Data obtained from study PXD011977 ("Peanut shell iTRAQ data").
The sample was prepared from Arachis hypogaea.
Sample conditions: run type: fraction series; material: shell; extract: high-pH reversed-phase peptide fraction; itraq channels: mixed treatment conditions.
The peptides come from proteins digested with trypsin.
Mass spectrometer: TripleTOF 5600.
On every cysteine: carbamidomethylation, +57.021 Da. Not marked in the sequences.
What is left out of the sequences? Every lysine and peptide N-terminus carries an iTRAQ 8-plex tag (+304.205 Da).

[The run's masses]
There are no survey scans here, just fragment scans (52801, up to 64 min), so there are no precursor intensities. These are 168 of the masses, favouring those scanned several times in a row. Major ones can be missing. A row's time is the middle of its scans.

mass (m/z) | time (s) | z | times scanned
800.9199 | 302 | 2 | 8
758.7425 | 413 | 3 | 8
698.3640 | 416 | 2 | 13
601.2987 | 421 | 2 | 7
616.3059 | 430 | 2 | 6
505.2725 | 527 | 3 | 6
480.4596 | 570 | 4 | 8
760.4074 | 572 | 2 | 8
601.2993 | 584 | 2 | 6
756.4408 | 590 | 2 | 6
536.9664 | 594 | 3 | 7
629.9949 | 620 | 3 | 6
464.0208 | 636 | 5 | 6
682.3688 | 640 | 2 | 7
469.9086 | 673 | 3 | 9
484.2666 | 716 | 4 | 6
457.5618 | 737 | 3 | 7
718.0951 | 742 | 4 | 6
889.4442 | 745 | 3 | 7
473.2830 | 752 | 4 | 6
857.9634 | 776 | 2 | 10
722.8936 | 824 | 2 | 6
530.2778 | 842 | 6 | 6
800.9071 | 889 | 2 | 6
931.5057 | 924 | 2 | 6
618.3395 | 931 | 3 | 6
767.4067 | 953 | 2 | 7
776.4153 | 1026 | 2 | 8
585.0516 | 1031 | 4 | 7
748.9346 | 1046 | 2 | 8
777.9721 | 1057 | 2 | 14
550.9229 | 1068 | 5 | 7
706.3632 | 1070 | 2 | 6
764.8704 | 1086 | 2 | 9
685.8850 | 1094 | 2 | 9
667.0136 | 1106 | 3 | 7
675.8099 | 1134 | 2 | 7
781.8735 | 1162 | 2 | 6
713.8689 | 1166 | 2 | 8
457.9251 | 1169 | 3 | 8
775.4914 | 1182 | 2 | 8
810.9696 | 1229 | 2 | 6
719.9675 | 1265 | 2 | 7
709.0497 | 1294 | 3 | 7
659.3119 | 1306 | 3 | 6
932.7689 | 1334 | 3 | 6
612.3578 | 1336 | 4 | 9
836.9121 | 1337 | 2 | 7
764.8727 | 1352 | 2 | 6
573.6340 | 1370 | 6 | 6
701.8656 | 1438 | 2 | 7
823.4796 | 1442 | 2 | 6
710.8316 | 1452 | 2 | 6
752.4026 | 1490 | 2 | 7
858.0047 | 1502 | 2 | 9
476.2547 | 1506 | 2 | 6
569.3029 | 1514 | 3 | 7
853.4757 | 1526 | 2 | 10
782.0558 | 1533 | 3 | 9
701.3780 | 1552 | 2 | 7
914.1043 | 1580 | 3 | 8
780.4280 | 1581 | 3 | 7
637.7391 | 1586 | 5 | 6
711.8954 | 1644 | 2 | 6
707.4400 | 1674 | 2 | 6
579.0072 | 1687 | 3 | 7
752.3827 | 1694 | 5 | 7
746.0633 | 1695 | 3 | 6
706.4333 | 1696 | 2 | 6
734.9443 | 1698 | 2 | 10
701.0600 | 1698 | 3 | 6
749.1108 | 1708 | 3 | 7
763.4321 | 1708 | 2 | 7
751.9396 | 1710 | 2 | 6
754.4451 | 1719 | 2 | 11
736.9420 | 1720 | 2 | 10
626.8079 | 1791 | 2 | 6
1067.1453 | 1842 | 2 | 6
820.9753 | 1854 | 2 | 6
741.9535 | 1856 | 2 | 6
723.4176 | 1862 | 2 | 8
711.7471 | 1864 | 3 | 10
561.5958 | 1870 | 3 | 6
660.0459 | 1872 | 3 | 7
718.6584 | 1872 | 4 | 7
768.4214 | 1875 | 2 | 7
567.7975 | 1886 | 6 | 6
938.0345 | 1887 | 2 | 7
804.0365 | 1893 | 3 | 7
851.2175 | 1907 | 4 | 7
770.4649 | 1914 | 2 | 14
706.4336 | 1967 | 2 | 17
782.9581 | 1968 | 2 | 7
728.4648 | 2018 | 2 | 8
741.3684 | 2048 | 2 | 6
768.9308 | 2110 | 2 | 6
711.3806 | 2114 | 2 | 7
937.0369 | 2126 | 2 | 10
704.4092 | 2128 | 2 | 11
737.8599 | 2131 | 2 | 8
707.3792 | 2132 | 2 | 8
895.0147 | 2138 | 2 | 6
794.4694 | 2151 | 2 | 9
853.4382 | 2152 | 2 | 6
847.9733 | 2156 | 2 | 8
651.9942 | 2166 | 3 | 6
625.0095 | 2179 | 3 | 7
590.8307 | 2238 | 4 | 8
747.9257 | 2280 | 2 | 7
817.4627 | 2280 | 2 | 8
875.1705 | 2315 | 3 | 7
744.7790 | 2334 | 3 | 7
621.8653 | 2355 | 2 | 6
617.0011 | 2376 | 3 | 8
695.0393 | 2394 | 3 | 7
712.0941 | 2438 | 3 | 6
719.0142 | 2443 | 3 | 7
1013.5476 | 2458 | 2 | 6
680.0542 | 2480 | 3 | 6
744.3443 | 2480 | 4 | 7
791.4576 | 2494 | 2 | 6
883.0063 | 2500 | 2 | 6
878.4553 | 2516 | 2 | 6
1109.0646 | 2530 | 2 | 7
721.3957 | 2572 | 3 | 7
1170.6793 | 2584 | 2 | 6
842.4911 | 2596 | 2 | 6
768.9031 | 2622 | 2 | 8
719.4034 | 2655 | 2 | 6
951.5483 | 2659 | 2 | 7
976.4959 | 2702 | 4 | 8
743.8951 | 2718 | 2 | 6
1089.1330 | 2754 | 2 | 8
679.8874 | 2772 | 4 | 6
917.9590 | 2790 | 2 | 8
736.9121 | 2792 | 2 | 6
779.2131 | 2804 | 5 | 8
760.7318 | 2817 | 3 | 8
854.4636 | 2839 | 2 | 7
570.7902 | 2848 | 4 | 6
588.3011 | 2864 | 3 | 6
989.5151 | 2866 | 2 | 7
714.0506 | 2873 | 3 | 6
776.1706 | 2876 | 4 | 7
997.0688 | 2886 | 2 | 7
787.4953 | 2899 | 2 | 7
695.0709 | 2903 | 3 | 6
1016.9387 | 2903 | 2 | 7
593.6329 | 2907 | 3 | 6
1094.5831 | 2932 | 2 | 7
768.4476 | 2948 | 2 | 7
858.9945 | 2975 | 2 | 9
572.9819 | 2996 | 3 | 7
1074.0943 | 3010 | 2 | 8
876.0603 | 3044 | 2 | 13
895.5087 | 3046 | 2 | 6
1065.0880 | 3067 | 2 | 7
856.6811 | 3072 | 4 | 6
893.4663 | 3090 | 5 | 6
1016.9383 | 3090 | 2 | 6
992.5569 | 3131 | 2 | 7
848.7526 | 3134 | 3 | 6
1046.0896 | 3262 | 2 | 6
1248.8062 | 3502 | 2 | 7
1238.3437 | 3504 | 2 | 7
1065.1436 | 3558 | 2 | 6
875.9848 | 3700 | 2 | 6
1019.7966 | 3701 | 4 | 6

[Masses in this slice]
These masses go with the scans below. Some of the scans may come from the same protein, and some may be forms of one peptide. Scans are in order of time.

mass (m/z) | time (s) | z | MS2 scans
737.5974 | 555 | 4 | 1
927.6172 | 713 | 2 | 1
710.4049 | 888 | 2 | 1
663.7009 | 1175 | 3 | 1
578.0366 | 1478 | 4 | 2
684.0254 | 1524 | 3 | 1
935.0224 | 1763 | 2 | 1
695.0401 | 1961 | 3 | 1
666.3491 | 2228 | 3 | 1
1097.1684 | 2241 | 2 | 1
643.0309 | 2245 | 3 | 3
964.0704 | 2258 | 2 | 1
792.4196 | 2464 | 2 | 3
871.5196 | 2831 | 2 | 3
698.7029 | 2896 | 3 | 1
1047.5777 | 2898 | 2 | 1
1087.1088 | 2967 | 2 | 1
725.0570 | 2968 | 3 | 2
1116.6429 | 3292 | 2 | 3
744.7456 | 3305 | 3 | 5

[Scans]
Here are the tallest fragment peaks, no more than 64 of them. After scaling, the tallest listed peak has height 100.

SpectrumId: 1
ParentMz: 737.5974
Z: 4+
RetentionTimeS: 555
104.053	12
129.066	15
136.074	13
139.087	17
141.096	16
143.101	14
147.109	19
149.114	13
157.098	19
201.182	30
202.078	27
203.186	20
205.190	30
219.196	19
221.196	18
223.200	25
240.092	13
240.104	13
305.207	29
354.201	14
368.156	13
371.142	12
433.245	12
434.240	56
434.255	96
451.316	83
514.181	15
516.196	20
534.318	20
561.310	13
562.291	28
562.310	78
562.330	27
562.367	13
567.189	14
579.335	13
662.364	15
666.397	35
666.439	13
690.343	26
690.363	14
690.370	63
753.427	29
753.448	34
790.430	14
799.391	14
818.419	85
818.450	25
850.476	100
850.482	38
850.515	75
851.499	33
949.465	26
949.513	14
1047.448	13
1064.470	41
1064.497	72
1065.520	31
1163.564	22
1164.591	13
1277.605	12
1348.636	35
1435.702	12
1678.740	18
Labelled peaks:
- y1, 451.32
- y3, 666.40
- y4, 753.45
- y5, 850.48
- b1, 434.26
- b2, 562.31
- b3, 690.37
- b4, 818.42
- b5, 949.47
- b6, 1064.50
- b7, 1163.56
- b8, 1277.61
- b9, 1348.64
- b10, 1435.70
- b12, 1678.74
- y8-H2O, 1164.59
- a2, 534.32
- a4, 790.43
- imm. M, 104.05
Best hit: EQQQMDVNASNESSNMPSSQK (high)

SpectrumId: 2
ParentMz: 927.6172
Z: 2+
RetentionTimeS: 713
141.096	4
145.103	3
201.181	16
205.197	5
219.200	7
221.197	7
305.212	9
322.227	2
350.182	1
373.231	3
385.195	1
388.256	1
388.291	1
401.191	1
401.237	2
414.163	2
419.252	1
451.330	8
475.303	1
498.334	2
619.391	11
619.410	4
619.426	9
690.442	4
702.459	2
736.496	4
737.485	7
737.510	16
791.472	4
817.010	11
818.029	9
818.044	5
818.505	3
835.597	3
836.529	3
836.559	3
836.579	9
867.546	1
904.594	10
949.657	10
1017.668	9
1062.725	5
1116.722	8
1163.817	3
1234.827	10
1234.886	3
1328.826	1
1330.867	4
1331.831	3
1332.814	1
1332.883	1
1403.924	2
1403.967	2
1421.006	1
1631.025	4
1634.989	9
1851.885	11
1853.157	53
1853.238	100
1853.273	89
Labelled peaks:
- y3, 619.41
- y4, 690.44
- y6, 904.59
- y7, 1017.67
- y8, 1116.72
- b1, 737.51
- b2, 836.58
- b3, 949.66
- b5, 1163.82
- b6, 1234.83
- prec, 1853.24
- tag ion, 305.21
Best hit: KVIITAPAK selected as M+1 (fairly high)

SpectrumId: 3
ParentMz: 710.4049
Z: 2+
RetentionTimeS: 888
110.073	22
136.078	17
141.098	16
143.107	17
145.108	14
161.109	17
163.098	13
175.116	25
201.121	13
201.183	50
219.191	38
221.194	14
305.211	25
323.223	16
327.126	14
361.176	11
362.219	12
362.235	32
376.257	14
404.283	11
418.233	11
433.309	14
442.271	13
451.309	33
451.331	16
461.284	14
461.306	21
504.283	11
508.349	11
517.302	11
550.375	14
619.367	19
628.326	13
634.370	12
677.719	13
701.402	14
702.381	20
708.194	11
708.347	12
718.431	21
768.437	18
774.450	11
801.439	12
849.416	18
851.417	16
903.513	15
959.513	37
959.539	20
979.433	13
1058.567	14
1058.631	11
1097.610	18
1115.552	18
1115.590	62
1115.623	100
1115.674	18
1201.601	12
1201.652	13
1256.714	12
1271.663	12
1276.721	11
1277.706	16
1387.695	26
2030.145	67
Labelled peaks:
- y1, 175.12
- y4, 418.23
- y5, 517.30
- y7, 702.38
- y8, 801.44
- y10, 959.54
- y11, 1058.57
- b1, 362.24
- b2, 461.31
- b4, 619.37
- b5, 718.43
- b7, 903.51
- y6-NH3, 628.33
- a2, 433.31
- prec-H2O 2+, 701.40
- tag ion, 305.21
Best hit: GVSAVGQVVSGR (high)

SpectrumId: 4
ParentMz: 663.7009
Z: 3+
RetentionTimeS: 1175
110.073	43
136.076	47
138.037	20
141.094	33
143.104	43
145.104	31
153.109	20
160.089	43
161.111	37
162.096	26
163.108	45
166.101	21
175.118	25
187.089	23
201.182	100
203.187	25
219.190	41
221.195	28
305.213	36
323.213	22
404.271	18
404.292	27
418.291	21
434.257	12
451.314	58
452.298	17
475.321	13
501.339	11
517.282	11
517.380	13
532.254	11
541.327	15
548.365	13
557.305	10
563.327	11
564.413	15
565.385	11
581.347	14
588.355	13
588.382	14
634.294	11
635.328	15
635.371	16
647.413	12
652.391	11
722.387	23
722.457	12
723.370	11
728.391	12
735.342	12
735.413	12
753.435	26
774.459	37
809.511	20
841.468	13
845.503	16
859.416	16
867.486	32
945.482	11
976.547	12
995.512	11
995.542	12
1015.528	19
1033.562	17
Labelled peaks:
- y1, 451.31
- y2, 564.41
- y5, 809.51
- b1, 418.29
- b4, 753.44
- b5, 867.49
- b6, 995.54
- b2-H2O, 501.34
- b3-H2O, 588.36
- tag ion, 305.21
Best hit: LTSFNQNASSAIK (fairly high)

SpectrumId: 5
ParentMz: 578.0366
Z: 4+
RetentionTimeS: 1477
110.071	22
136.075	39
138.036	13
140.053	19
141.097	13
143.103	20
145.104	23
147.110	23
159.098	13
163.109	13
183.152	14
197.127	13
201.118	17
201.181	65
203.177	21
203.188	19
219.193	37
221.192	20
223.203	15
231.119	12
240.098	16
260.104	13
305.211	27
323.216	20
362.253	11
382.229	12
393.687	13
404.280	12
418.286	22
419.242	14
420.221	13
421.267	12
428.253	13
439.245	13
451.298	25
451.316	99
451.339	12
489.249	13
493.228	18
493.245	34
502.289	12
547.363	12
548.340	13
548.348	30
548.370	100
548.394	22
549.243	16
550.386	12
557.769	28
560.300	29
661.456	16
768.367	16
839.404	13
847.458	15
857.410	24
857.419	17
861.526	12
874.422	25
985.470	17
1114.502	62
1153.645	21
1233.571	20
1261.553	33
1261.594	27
Labelled peaks: none made
Best hit: none found

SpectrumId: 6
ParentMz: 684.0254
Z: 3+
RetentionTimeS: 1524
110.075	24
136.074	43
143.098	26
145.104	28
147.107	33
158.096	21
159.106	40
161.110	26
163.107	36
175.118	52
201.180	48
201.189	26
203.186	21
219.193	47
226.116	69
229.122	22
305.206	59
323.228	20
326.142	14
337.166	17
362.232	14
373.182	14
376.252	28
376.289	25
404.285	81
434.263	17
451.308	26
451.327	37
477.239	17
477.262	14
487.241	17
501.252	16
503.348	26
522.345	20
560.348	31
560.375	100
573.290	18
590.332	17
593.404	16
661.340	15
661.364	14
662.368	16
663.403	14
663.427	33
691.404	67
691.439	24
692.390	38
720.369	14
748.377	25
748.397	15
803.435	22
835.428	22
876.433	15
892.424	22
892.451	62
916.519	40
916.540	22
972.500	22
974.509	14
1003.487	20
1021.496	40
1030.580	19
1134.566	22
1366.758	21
Labelled peaks:
- y1, 175.12
- y4, 477.24
- y5, 590.33
- y6, 661.36
- y7, 748.40
- y8, 835.43
- y9, 892.45
- y10, 1021.50
- y11, 1134.57
- b1, 404.29
- b2, 503.35
- b3, 560.38
- b4, 691.40
- b6, 916.52
- y3-NH3, 373.18
- y5-NH3, 573.29
- y10-H2O, 1003.49
- a1, 376.29
Best hit: VVGMPQLEGSSALSNTR (high)

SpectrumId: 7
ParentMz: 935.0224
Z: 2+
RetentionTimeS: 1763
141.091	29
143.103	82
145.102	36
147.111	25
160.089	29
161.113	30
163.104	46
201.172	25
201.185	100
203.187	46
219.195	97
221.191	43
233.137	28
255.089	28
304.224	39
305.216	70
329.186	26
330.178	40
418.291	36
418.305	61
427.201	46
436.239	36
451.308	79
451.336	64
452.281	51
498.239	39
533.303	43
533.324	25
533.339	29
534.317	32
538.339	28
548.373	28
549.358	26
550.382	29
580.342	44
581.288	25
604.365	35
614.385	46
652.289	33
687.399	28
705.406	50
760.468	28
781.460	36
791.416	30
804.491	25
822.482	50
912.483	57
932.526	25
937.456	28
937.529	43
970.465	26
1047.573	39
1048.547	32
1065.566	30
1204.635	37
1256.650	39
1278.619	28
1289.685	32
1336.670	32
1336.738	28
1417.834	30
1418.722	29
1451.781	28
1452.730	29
Labelled peaks:
- y4, 822.48
- y5, 937.53
- y6, 1065.57
- y9, 1336.74
- y10, 1451.78
- b1, 418.29
- b2, 533.32
- b3, 604.37
- b4, 705.41
- b5, 804.49
- b6, 932.53
- b7, 1047.57
- b9, 1289.69
- b10, 1418.72
- y6-NH3, 1048.55
- b4-H2O, 687.40
Best hit: LDATVQDLEEK (high)

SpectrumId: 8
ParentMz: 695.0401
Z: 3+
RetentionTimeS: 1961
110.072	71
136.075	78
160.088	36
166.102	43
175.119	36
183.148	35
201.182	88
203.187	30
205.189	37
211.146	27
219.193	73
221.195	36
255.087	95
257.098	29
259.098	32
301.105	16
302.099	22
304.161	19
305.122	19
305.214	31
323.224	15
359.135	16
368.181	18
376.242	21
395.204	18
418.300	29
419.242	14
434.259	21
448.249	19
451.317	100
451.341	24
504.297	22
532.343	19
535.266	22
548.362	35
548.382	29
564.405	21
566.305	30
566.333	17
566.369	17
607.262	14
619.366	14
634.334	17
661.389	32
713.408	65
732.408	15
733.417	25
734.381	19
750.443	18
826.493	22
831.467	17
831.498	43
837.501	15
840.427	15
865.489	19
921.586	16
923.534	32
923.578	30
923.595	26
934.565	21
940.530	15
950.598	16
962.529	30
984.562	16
Labelled peaks:
- y1, 451.32
- y2, 564.41
- y5, 837.50
- y6, 984.56
- b1, 418.30
- b2, 532.34
- b3, 661.39
- b4, 732.41
- b5, 831.50
- b6, 962.53
- imm. H, 110.07
- tag ion, 305.21
Best hit: LNEAVMHFGESIK (high)

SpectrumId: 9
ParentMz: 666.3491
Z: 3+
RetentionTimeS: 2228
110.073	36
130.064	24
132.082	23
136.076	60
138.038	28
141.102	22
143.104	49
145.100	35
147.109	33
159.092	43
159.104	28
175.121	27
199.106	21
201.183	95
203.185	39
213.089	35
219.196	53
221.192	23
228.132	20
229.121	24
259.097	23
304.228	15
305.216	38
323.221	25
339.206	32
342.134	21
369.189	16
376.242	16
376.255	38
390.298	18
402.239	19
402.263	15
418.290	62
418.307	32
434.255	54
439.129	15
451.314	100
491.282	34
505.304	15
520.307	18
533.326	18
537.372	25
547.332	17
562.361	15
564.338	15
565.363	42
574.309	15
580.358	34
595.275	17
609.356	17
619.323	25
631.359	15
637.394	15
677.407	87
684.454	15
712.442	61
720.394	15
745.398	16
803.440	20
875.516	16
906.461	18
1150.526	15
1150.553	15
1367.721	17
Labelled peaks:
- y1, 451.31
- y2, 580.36
- y3, 677.41
- y3 2+, 339.21
- b1, 418.29
- b2, 565.36
- b3, 712.44
- b6, 1150.55
- y2-H2O, 562.36
- a1, 390.30
- a2, 537.37
- imm. Y, 136.08
Best hit: LFFYCDVAPEK (high)

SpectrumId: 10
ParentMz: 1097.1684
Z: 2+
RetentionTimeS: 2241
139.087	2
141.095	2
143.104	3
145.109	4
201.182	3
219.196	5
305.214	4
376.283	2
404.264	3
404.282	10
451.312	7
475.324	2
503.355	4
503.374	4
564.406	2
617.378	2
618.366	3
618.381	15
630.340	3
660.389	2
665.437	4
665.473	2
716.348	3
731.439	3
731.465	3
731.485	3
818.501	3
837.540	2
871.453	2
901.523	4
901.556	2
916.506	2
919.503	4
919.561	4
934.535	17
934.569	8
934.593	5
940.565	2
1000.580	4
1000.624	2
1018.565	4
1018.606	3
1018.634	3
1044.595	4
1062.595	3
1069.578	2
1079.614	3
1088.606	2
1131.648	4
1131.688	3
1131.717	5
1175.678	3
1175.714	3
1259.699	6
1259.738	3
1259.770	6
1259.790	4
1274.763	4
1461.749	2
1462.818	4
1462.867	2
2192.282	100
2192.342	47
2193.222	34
Labelled peaks:
- y1, 451.31
- y2, 564.41
- y6, 934.54
- y7, 1062.60
- y8, 1175.68
- y9, 1274.76
- y11, 1462.82
- b1, 404.28
- b2, 503.36
- b3, 618.38
- b4, 731.47
- b5, 818.50
- b7, 1018.61
- b8, 1131.69
- b9, 1259.74
- y7-H2O, 1044.60
- b6-H2O, 901.52
- b7-H2O, 1000.58
- a1, 376.28
- tag ion, 305.21
Best hit: VVDISTVLQPGDTLK (high)

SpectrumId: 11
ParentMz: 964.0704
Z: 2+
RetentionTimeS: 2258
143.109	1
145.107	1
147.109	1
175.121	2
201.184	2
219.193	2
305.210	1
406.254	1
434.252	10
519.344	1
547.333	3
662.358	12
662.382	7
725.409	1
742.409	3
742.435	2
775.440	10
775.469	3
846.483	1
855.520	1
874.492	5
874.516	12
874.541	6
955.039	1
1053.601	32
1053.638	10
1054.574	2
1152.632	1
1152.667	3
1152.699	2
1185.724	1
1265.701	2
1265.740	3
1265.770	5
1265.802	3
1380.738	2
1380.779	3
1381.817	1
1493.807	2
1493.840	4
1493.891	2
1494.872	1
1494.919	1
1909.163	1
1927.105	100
Labelled peaks:
- y1, 175.12
- y7, 742.41
- y8, 855.52
- y10, 1053.60
- y11, 1152.67
- y12, 1265.77
- y13, 1380.78
- y14, 1493.89
- b1, 434.25
- b2, 547.33
- b3, 662.36
- b4, 775.44
- b5, 874.52
- b8, 1185.72
- a1, 406.25
- a2, 519.34
- prec-H2O 2+, 955.04
- prec, 1927.11
- tag ion, 305.21
Best hit: ELDLVPTLPQASLAR (high)

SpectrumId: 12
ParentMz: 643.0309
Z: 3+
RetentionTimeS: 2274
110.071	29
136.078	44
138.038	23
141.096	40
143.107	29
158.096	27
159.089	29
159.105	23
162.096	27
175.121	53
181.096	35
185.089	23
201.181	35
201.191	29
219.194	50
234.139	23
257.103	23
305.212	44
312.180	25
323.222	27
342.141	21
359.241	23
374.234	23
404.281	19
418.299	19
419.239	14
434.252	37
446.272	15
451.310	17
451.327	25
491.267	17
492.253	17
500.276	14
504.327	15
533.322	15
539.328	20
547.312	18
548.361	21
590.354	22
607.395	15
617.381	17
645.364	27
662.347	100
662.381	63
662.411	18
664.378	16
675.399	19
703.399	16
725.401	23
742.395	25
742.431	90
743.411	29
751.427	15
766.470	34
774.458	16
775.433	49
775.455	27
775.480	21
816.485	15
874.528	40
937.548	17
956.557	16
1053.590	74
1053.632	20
Same neutral mass as scan 11, at another charge and at about the same time. Shared peaks include scan 11's b1, b4, b5, y1 and y10.
Labelled peaks:
- y1, 175.12
- y3, 359.24
- y4, 446.27
- y6, 645.36
- y7, 742.43
- y9, 956.56
- y10, 1053.59
- b1, 434.25
- b4, 775.46
- b5, 874.53
- y1-NH3, 158.10
- y5-NH3, 500.28
- y7-NH3, 725.40
- tag ion, 305.21
Best hit: ELDLVPTLPQASLAR (high)

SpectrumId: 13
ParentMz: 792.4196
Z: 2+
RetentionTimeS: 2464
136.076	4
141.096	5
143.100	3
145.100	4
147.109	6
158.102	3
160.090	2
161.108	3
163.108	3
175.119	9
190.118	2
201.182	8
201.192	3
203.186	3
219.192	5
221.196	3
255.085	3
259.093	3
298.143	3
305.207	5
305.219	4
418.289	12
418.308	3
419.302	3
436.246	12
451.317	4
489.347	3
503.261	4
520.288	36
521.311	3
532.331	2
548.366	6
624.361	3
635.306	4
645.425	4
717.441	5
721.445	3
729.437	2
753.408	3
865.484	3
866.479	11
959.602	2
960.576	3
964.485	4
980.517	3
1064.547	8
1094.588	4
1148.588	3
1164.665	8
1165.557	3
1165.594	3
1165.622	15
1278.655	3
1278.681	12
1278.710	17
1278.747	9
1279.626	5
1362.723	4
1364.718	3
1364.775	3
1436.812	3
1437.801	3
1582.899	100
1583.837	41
Labelled peaks:
- y1, 175.12
- y4, 520.29
- y5, 635.31
- y8, 964.49
- y10, 1148.59
- b1, 436.25
- b7, 1064.55
- y4-NH3, 503.26
- prec, 1583.84
Best hit: MLATLDDPFTR (high)

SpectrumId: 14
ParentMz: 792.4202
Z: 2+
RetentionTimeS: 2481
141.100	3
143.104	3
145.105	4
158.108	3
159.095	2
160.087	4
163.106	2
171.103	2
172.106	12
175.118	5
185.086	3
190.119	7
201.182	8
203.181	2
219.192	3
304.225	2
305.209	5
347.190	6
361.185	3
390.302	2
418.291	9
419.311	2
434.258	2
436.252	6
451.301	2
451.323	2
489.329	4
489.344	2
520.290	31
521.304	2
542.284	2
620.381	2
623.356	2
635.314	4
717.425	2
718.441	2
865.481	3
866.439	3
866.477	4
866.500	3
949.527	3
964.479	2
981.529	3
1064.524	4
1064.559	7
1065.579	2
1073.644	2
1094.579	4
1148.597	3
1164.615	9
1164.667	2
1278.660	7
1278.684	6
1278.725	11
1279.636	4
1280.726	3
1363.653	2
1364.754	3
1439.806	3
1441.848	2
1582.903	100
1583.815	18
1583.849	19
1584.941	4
Same precursor as scan 13 and at about the same time. Recurring here: scan 13's b1, b7, y1, y4, y5, y8 and y10.
Labelled peaks:
- y1, 175.12
- y4, 520.29
- y5, 635.31
- y8, 964.48
- y10, 1148.60
- b1, 436.25
- b3, 620.38
- b6, 949.53
- b7, 1064.56
- prec, 1583.85
Best hit: MLATLDDPFTR (high)

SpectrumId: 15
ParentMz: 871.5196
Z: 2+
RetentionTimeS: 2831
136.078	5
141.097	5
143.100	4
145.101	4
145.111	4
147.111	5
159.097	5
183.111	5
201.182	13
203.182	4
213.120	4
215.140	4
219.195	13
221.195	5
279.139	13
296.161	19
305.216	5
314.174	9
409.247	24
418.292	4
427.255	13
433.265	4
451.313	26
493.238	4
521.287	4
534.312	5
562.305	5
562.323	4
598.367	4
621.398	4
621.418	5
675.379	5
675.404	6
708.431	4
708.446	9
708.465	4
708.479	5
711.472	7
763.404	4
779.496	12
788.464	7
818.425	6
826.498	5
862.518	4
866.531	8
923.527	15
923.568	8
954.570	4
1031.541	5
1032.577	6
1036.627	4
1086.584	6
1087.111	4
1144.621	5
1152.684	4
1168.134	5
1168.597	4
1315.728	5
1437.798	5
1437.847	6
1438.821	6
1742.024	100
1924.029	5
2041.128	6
Labelled peaks:
- y1, 451.31
- y3, 711.47
- y4, 826.50
- y5, 954.57
- b1, 433.27
- b2, 562.31
- b3, 675.40
- a2, 534.31
- prec-H2O 2+, 862.52
- prec, 1742.02
Best hit: QELIQDLFK (fairly high)

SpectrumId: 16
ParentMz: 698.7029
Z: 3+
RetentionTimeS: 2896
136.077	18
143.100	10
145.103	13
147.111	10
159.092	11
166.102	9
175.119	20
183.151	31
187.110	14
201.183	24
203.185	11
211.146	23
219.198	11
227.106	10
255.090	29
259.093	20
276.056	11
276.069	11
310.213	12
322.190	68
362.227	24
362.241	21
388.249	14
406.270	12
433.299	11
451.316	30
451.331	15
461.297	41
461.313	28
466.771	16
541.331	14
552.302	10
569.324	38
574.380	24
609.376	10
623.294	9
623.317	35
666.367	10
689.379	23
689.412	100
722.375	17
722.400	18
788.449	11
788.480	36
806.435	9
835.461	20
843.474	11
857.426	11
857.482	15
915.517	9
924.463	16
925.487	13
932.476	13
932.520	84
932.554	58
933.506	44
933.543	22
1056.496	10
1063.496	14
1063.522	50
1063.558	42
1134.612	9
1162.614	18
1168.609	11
Labelled peaks:
- y1, 175.12
- y2, 322.19
- y5, 623.32
- y6, 722.38
- y7, 835.46
- y8, 932.52
- y8 2+, 466.77
- b1, 362.24
- b2, 461.30
- b3, 574.38
- b4, 689.41
- b5, 788.48
- b7, 1063.52
- b8, 1162.61
- a2, 433.30
- a8, 1134.61
- internal-VPL, 310.21
Best hit: GVLDVCDVPLVSVDFR (high)

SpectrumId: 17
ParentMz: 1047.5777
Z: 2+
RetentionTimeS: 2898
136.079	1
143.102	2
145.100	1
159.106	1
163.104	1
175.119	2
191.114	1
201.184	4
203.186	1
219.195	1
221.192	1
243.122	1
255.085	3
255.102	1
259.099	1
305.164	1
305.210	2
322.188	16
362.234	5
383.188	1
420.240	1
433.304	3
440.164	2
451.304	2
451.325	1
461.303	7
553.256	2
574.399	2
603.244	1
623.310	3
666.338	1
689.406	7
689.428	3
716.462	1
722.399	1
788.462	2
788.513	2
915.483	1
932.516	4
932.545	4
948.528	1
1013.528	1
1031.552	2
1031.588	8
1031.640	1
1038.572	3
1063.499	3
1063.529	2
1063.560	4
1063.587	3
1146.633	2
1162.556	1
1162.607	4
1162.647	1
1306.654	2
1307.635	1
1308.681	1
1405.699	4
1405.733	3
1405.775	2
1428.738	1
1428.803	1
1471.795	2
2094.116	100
Same neutral mass as scan 16, in a different charge state and at about the same time. Recurring here: scan 16's b2, b4, b7, b8, y1, y2, y5 and y8.
Labelled peaks:
- y1, 175.12
- y2, 322.19
- y5, 623.31
- y8, 932.52
- y9, 1031.59
- y10, 1146.63
- y11, 1306.65
- y12, 1405.70
- b1, 362.23
- b2, 461.30
- b4, 689.41
- b6, 948.53
- b7, 1063.53
- b8, 1162.61
- b11, 1471.80
- y2-NH3, 305.16
- y8-NH3, 915.48
- a2, 433.30
- prec-H2O 2+, 1038.57
- prec, 2094.12
- tag ion, 305.21
Best hit: GVLDVCDVPLVSVDFR (high)

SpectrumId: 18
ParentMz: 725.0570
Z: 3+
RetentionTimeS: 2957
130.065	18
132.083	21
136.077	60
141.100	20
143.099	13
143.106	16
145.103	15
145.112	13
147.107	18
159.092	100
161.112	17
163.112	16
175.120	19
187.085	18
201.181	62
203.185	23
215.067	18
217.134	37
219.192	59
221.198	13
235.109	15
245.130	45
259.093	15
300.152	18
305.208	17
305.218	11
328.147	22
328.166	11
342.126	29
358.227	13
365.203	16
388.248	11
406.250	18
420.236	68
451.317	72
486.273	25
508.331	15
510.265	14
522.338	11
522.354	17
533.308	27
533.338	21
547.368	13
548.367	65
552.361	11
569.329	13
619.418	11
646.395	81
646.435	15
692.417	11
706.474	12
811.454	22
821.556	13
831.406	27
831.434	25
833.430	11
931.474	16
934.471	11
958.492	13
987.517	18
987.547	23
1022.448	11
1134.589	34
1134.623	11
Labelled peaks:
- y1, 451.32
- y2, 548.37
- y3, 619.42
- b1, 420.24
- b3, 646.40
- b6, 987.52
- b7, 1134.59
- internal-PED, 342.13
- imm. W, 159.09
- tag ion, 305.21
Best hit: DLLPEDFWFSAPK (high)

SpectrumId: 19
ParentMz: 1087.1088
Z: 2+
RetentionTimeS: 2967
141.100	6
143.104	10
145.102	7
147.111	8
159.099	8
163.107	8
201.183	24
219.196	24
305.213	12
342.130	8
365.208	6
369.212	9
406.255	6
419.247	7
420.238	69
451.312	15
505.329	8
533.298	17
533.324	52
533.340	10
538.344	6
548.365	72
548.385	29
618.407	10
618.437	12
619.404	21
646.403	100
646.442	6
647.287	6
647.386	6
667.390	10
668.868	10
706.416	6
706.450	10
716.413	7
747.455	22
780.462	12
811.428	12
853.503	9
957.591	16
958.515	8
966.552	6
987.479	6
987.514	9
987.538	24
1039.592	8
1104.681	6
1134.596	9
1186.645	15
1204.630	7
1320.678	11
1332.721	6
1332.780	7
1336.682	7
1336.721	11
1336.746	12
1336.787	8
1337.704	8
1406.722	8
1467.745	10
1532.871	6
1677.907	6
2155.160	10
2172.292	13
The same neutral mass as scan 18, at another charge and at about the same time. The peaks in common include that scan's b1, b3, b6, b7, y1, y2 and y3.
Labelled peaks:
- y1, 451.31
- y2, 548.37
- y3, 619.40
- y4, 706.45
- y5, 853.50
- y6, 1039.59
- y7, 1186.65
- b1, 420.24
- b2, 533.32
- b3, 646.40
- b6, 987.54
- b7, 1134.60
- b8, 1320.68
- b9, 1467.75
- a2, 505.33
- a3, 618.41
- internal-PED, 342.13
- tag ion, 305.21
Best hit: DLLPEDFWFSAPK (high)

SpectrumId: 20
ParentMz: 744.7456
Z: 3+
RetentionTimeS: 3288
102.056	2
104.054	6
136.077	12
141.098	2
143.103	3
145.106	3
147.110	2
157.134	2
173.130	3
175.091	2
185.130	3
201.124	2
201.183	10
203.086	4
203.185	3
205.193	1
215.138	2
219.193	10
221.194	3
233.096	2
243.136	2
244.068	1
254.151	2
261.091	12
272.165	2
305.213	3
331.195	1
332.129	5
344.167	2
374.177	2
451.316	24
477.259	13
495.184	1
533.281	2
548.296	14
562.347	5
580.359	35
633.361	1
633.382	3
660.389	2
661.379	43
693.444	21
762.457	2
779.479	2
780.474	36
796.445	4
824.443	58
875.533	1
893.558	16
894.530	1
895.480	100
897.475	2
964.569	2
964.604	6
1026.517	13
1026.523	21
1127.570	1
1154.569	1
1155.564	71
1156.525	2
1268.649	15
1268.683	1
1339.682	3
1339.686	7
Labelled peaks:
- y1, 451.32
- y2, 580.36
- y3, 693.44
- y4, 780.47
- y5, 893.56
- y6, 964.60
- b2, 477.26
- b3, 548.30
- b4, 661.38
- b5, 824.44
- b6, 895.48
- b7, 1026.52
- b8, 1155.56
- b9, 1268.65
- b10, 1339.69
- y2-H2O, 562.35
- y4-H2O, 762.46
- a4, 633.38
- a5, 796.45
- a8, 1127.57
- internal-AL-CO, 157.13
- internal-LS-CO, 173.13
- internal-AM-CO, 175.09
- internal-AL, 185.13
- internal-LS, 201.12
- internal-AM, 203.09
- internal-ME-CO, 233.10
- internal-ME, 261.09
- internal-AME, 332.13
- imm. E, 102.06
- imm. M, 104.05
- imm. Y, 136.08
- tag ion, 305.21
Best hit: GDALYAMELALSLEK (high)

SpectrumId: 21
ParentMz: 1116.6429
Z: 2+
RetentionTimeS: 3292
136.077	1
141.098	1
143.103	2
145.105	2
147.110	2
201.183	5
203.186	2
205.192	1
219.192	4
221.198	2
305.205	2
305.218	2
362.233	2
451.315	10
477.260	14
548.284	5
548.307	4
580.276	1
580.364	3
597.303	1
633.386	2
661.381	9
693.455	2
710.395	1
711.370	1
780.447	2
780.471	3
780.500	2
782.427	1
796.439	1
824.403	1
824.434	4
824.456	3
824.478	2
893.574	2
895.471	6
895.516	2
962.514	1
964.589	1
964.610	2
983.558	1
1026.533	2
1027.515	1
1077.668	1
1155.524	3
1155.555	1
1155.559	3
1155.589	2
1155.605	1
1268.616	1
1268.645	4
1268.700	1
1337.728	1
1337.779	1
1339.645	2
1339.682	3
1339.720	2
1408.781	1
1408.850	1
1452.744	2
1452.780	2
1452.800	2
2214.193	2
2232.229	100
Same neutral mass as scan 20, at another charge and at about the same time. Shared peaks include that scan's b9, b10, y1, y2, y3, y4, y5 and y6.
Labelled peaks:
- y1, 451.32
- y2, 580.36
- y3, 693.46
- y4, 780.47
- y5, 893.57
- y6, 964.59
- y7, 1077.67
- y9, 1337.78
- y10, 1408.78
- b1, 362.23
- b2, 477.26
- b3, 548.31
- b4, 661.38
- b5, 824.46
- b6, 895.47
- b7, 1026.53
- b8, 1155.56
- b9, 1268.65
- b10, 1339.68
- b11, 1452.78
- a4, 633.39
- prec, 2232.23
- imm. Y, 136.08
Best hit: GDALYAMELALSLEK (high)

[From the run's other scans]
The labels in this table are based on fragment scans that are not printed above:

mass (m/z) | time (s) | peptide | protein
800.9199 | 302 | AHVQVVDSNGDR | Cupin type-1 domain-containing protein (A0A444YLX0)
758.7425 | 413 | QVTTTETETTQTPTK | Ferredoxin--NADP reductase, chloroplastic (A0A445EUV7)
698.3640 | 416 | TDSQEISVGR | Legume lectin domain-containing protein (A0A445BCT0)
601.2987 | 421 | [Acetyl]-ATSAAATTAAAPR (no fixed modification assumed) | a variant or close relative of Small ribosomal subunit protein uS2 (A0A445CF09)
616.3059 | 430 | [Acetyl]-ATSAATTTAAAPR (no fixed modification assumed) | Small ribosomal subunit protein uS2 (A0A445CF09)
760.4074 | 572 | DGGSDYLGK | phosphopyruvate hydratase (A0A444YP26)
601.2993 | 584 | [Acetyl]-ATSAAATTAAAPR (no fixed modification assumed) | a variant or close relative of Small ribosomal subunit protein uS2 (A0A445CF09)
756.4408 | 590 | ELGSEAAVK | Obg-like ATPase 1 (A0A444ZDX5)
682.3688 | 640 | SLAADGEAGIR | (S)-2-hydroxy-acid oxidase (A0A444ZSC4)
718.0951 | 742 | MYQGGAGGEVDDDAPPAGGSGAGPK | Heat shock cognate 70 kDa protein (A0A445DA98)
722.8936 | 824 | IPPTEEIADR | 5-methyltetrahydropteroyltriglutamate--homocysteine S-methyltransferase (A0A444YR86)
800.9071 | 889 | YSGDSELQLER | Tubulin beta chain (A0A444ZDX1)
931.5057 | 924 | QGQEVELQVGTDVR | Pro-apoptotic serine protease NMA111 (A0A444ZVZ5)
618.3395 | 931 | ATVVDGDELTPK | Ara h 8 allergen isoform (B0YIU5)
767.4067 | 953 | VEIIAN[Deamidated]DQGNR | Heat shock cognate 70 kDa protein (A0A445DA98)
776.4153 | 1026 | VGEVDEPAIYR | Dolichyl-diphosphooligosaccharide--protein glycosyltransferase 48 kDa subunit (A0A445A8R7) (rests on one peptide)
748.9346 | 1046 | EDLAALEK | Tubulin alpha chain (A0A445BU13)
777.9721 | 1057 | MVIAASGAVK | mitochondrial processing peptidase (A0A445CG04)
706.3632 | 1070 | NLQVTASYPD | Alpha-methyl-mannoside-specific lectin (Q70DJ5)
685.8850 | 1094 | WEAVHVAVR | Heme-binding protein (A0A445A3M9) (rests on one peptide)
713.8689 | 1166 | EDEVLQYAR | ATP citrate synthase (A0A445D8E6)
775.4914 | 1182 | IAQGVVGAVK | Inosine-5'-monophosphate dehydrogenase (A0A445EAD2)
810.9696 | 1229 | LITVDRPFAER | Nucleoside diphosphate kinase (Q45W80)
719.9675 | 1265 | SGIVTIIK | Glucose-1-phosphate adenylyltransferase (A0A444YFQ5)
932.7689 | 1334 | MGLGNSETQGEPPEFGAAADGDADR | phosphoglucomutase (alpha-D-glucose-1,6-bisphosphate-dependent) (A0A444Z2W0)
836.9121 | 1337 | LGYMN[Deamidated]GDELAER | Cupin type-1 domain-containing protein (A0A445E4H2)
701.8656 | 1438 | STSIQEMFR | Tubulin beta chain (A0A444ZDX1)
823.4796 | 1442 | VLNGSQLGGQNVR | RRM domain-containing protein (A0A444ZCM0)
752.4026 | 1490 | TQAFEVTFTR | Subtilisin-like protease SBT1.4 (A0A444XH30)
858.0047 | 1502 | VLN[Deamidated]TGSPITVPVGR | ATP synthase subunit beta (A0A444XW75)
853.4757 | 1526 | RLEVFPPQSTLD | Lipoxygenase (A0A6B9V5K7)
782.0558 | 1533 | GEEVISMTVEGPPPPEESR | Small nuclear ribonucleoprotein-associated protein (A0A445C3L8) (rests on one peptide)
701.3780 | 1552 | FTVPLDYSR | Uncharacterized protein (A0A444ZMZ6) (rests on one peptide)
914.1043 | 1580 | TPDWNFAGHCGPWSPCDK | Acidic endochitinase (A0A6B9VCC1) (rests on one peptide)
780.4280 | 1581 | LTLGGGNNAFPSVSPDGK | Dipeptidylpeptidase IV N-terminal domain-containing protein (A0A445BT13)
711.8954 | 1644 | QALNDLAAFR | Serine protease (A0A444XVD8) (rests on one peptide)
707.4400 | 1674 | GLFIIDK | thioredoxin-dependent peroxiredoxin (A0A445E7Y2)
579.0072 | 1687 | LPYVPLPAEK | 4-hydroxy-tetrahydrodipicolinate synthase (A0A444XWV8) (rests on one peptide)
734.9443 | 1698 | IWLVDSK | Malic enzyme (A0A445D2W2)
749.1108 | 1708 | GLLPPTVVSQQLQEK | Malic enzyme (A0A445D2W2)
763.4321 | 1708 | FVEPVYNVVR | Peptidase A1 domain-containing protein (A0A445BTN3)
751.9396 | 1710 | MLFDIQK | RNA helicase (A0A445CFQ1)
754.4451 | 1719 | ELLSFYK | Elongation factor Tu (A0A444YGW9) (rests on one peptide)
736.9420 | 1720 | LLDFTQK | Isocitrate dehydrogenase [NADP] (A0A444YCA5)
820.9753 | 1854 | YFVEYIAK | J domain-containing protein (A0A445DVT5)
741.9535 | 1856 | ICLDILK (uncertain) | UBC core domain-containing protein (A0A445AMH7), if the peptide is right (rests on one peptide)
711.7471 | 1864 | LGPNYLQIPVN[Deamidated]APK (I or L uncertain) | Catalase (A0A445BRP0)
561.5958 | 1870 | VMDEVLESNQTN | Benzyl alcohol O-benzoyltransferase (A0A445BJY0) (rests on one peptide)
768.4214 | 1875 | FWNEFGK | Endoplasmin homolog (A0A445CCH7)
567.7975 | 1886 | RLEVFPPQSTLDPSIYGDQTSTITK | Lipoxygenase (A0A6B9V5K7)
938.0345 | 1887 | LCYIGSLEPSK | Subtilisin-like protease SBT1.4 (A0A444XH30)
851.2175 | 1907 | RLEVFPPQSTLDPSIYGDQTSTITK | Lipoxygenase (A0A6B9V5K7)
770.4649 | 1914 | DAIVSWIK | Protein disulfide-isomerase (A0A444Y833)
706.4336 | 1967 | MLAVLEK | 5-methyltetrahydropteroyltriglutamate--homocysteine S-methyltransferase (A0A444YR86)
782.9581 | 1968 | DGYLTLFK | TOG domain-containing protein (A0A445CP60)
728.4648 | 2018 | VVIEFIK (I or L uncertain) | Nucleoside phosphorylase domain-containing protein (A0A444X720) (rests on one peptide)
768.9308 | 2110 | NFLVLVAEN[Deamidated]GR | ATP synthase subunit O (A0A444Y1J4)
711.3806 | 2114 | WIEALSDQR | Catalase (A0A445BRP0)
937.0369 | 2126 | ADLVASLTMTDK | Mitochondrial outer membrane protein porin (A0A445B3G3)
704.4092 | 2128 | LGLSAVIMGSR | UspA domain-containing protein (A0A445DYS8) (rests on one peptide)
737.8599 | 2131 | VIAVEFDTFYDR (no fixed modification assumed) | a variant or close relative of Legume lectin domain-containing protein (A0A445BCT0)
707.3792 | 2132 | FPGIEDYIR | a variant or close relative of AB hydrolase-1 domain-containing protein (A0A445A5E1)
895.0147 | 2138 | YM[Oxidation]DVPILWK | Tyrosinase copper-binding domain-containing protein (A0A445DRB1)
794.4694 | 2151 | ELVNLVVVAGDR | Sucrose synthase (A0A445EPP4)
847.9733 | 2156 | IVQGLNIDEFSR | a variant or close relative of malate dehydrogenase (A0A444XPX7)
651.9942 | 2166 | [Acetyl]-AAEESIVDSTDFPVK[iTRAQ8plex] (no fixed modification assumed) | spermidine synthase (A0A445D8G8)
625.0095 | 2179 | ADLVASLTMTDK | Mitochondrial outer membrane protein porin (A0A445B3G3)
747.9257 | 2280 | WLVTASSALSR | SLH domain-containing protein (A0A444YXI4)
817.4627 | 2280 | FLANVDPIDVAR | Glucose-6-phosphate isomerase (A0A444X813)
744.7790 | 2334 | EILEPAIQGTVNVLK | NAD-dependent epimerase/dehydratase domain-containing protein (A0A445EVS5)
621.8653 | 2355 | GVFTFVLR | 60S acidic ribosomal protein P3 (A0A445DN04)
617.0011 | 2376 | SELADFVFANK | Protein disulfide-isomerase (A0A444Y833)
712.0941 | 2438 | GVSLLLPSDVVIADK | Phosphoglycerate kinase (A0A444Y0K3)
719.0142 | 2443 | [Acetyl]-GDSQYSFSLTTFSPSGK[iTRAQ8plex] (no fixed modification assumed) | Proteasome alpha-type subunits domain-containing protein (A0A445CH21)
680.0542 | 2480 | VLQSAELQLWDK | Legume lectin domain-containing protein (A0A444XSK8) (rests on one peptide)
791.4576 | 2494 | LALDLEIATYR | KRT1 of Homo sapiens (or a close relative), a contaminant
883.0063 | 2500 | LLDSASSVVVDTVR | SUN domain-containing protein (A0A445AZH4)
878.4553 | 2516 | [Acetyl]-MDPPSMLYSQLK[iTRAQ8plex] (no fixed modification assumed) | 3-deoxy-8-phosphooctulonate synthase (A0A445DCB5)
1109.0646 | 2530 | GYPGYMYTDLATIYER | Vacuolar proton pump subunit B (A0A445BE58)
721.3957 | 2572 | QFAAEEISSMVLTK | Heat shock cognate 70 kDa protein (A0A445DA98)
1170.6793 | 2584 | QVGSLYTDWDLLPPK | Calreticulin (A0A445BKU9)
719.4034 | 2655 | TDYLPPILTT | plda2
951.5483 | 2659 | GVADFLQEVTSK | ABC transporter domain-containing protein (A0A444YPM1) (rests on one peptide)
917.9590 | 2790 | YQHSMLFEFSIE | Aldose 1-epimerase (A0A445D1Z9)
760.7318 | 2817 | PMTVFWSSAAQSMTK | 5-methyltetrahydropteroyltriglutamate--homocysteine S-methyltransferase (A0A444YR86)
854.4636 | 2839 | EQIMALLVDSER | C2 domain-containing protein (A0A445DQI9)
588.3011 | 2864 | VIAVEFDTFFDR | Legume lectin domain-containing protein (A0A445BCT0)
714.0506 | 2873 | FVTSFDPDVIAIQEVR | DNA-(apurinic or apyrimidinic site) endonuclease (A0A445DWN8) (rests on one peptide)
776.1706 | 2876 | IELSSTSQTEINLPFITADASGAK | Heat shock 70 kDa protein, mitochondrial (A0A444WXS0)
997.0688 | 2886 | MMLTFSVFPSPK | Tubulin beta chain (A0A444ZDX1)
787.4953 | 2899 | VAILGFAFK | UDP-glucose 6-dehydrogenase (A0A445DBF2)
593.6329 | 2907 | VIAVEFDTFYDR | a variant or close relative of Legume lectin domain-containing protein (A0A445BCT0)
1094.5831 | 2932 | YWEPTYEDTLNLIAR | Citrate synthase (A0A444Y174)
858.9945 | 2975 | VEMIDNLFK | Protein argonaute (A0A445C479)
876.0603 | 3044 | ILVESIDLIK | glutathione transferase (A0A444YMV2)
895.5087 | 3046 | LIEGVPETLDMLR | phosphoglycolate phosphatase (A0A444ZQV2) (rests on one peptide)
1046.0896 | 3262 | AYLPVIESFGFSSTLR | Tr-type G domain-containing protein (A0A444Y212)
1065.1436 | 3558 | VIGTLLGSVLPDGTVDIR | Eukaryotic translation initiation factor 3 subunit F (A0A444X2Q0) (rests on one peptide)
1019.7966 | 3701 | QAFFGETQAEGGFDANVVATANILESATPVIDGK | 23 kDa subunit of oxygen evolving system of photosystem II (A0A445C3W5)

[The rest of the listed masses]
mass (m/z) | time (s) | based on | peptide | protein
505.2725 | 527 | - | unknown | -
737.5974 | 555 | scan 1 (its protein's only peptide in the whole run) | EQQQMDVNASNESSNMPSSQK | Uncharacterized protein (A0A445CH97) (rests on one peptide)
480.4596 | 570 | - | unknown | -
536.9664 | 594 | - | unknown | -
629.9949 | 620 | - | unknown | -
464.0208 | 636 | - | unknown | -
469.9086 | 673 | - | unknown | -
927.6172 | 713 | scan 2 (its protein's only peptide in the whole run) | KVIITAPAK selected as M+1 | Glyceraldehyde-3-phosphate dehydrogenase (A0A445CD15) (rests on one peptide)
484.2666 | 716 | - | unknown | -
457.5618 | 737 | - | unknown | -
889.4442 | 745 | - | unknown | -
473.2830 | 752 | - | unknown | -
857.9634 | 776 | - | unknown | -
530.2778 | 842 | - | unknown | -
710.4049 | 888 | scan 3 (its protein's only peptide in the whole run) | GVSAVGQVVSGR | Pseudouridine synthase I TruA alpha/beta domain-containing protein (A0A445AVI6) (rests on one peptide)
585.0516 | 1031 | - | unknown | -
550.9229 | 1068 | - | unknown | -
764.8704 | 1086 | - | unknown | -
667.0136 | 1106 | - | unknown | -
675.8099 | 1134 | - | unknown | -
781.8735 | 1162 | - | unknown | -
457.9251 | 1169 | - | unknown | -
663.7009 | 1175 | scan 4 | LTSFNQNASSAIK | C-terminal processing peptidase (A0A444XR21)
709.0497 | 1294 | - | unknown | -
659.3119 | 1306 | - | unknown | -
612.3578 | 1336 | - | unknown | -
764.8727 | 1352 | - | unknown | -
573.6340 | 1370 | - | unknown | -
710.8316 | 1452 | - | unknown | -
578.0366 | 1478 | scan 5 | unknown | -
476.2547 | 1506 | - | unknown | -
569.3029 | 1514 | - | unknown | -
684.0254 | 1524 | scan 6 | VVGMPQLEGSSALSNTR | Uncharacterized protein (A0A444ZUC3)
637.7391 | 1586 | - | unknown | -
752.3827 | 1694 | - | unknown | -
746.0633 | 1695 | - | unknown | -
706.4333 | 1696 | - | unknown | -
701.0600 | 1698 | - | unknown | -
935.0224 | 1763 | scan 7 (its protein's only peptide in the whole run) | LDATVQDLEEK | Prefoldin subunit (A0A6B9V5N7) (rests on one peptide)
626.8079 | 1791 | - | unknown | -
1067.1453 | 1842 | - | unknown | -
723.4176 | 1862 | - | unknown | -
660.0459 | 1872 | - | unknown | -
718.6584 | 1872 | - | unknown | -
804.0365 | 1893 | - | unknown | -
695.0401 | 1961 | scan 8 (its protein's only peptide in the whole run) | LNEAVMHFGESIK | CYN (rests on one peptide)
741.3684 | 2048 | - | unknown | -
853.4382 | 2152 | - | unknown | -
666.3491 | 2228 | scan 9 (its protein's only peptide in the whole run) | LFFYCDVAPEK | TauD/TfdA-like domain-containing protein (A0A444Y958) (rests on one peptide)
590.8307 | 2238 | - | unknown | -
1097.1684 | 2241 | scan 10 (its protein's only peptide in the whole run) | VVDISTVLQPGDTLK | Small ribosomal subunit protein bS1c (A0A445EMF5) (rests on one peptide)
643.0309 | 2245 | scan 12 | ELDLVPTLPQASLAR | Ferritin (A0A444X217)
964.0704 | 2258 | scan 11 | ELDLVPTLPQASLAR | Ferritin (A0A444X217)
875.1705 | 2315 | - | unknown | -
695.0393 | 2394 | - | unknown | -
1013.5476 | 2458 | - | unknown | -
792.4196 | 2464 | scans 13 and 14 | MLATLDDPFTR | C-terminal processing peptidase (A0A444XR21)
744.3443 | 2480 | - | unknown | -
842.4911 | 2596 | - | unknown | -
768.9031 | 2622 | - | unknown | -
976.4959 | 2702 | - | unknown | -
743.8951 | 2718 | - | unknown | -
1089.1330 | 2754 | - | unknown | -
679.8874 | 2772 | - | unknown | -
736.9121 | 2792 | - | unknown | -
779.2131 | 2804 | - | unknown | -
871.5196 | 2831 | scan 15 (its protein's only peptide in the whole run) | QELIQDLFK | Protein argonaute (A0A444Z1W0) (rests on one peptide)
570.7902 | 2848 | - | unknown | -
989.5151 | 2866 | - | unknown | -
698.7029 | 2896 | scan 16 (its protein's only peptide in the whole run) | GVLDVCDVPLVSVDFR | Glyceraldehyde-3-phosphate dehydrogenase (A0A445CD15) (rests on one peptide)
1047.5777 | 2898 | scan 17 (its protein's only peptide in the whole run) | GVLDVCDVPLVSVDFR | Glyceraldehyde-3-phosphate dehydrogenase (A0A445CD15) (rests on one peptide)
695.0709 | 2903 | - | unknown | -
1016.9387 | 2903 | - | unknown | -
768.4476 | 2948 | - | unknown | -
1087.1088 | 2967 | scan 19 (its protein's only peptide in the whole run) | DLLPEDFWFSAPK | Uncharacterized protein (A0A445BF05) (rests on one peptide)
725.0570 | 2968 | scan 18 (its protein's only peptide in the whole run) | DLLPEDFWFSAPK | Uncharacterized protein (A0A445BF05) (rests on one peptide)
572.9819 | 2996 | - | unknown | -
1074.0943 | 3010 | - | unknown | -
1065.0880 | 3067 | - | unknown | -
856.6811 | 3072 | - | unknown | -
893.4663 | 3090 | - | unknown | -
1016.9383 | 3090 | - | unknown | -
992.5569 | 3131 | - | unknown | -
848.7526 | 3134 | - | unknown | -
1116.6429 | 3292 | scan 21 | GDALYAMELALSLEK | Ferritin (A0A444X217)
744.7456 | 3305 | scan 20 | GDALYAMELALSLEK | Ferritin (A0A444X217)
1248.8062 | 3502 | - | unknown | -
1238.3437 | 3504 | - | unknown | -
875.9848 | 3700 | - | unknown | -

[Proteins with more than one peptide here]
- Scans 2, 16 and 17: 2 peptides of Glyceraldehyde-3-phosphate dehydrogenase (Ahy_A07g034900, A0A445CD15). These scans cover residues 202-210 and 359-374 of its 452 residues.
- Scans 4, 13 and 14: 2 peptides of C-terminal processing peptidase (Ahy_B09g098322, A0A444XR21). These scans cover residues 196-206 and 341-353 of its 530 residues.
- Scans 11, 12, 20 and 21: 2 peptides of Ferritin (Ahy_B10g102490, A0A444X217). These scans cover residues 74-88 and 187-201 of its 272 residues.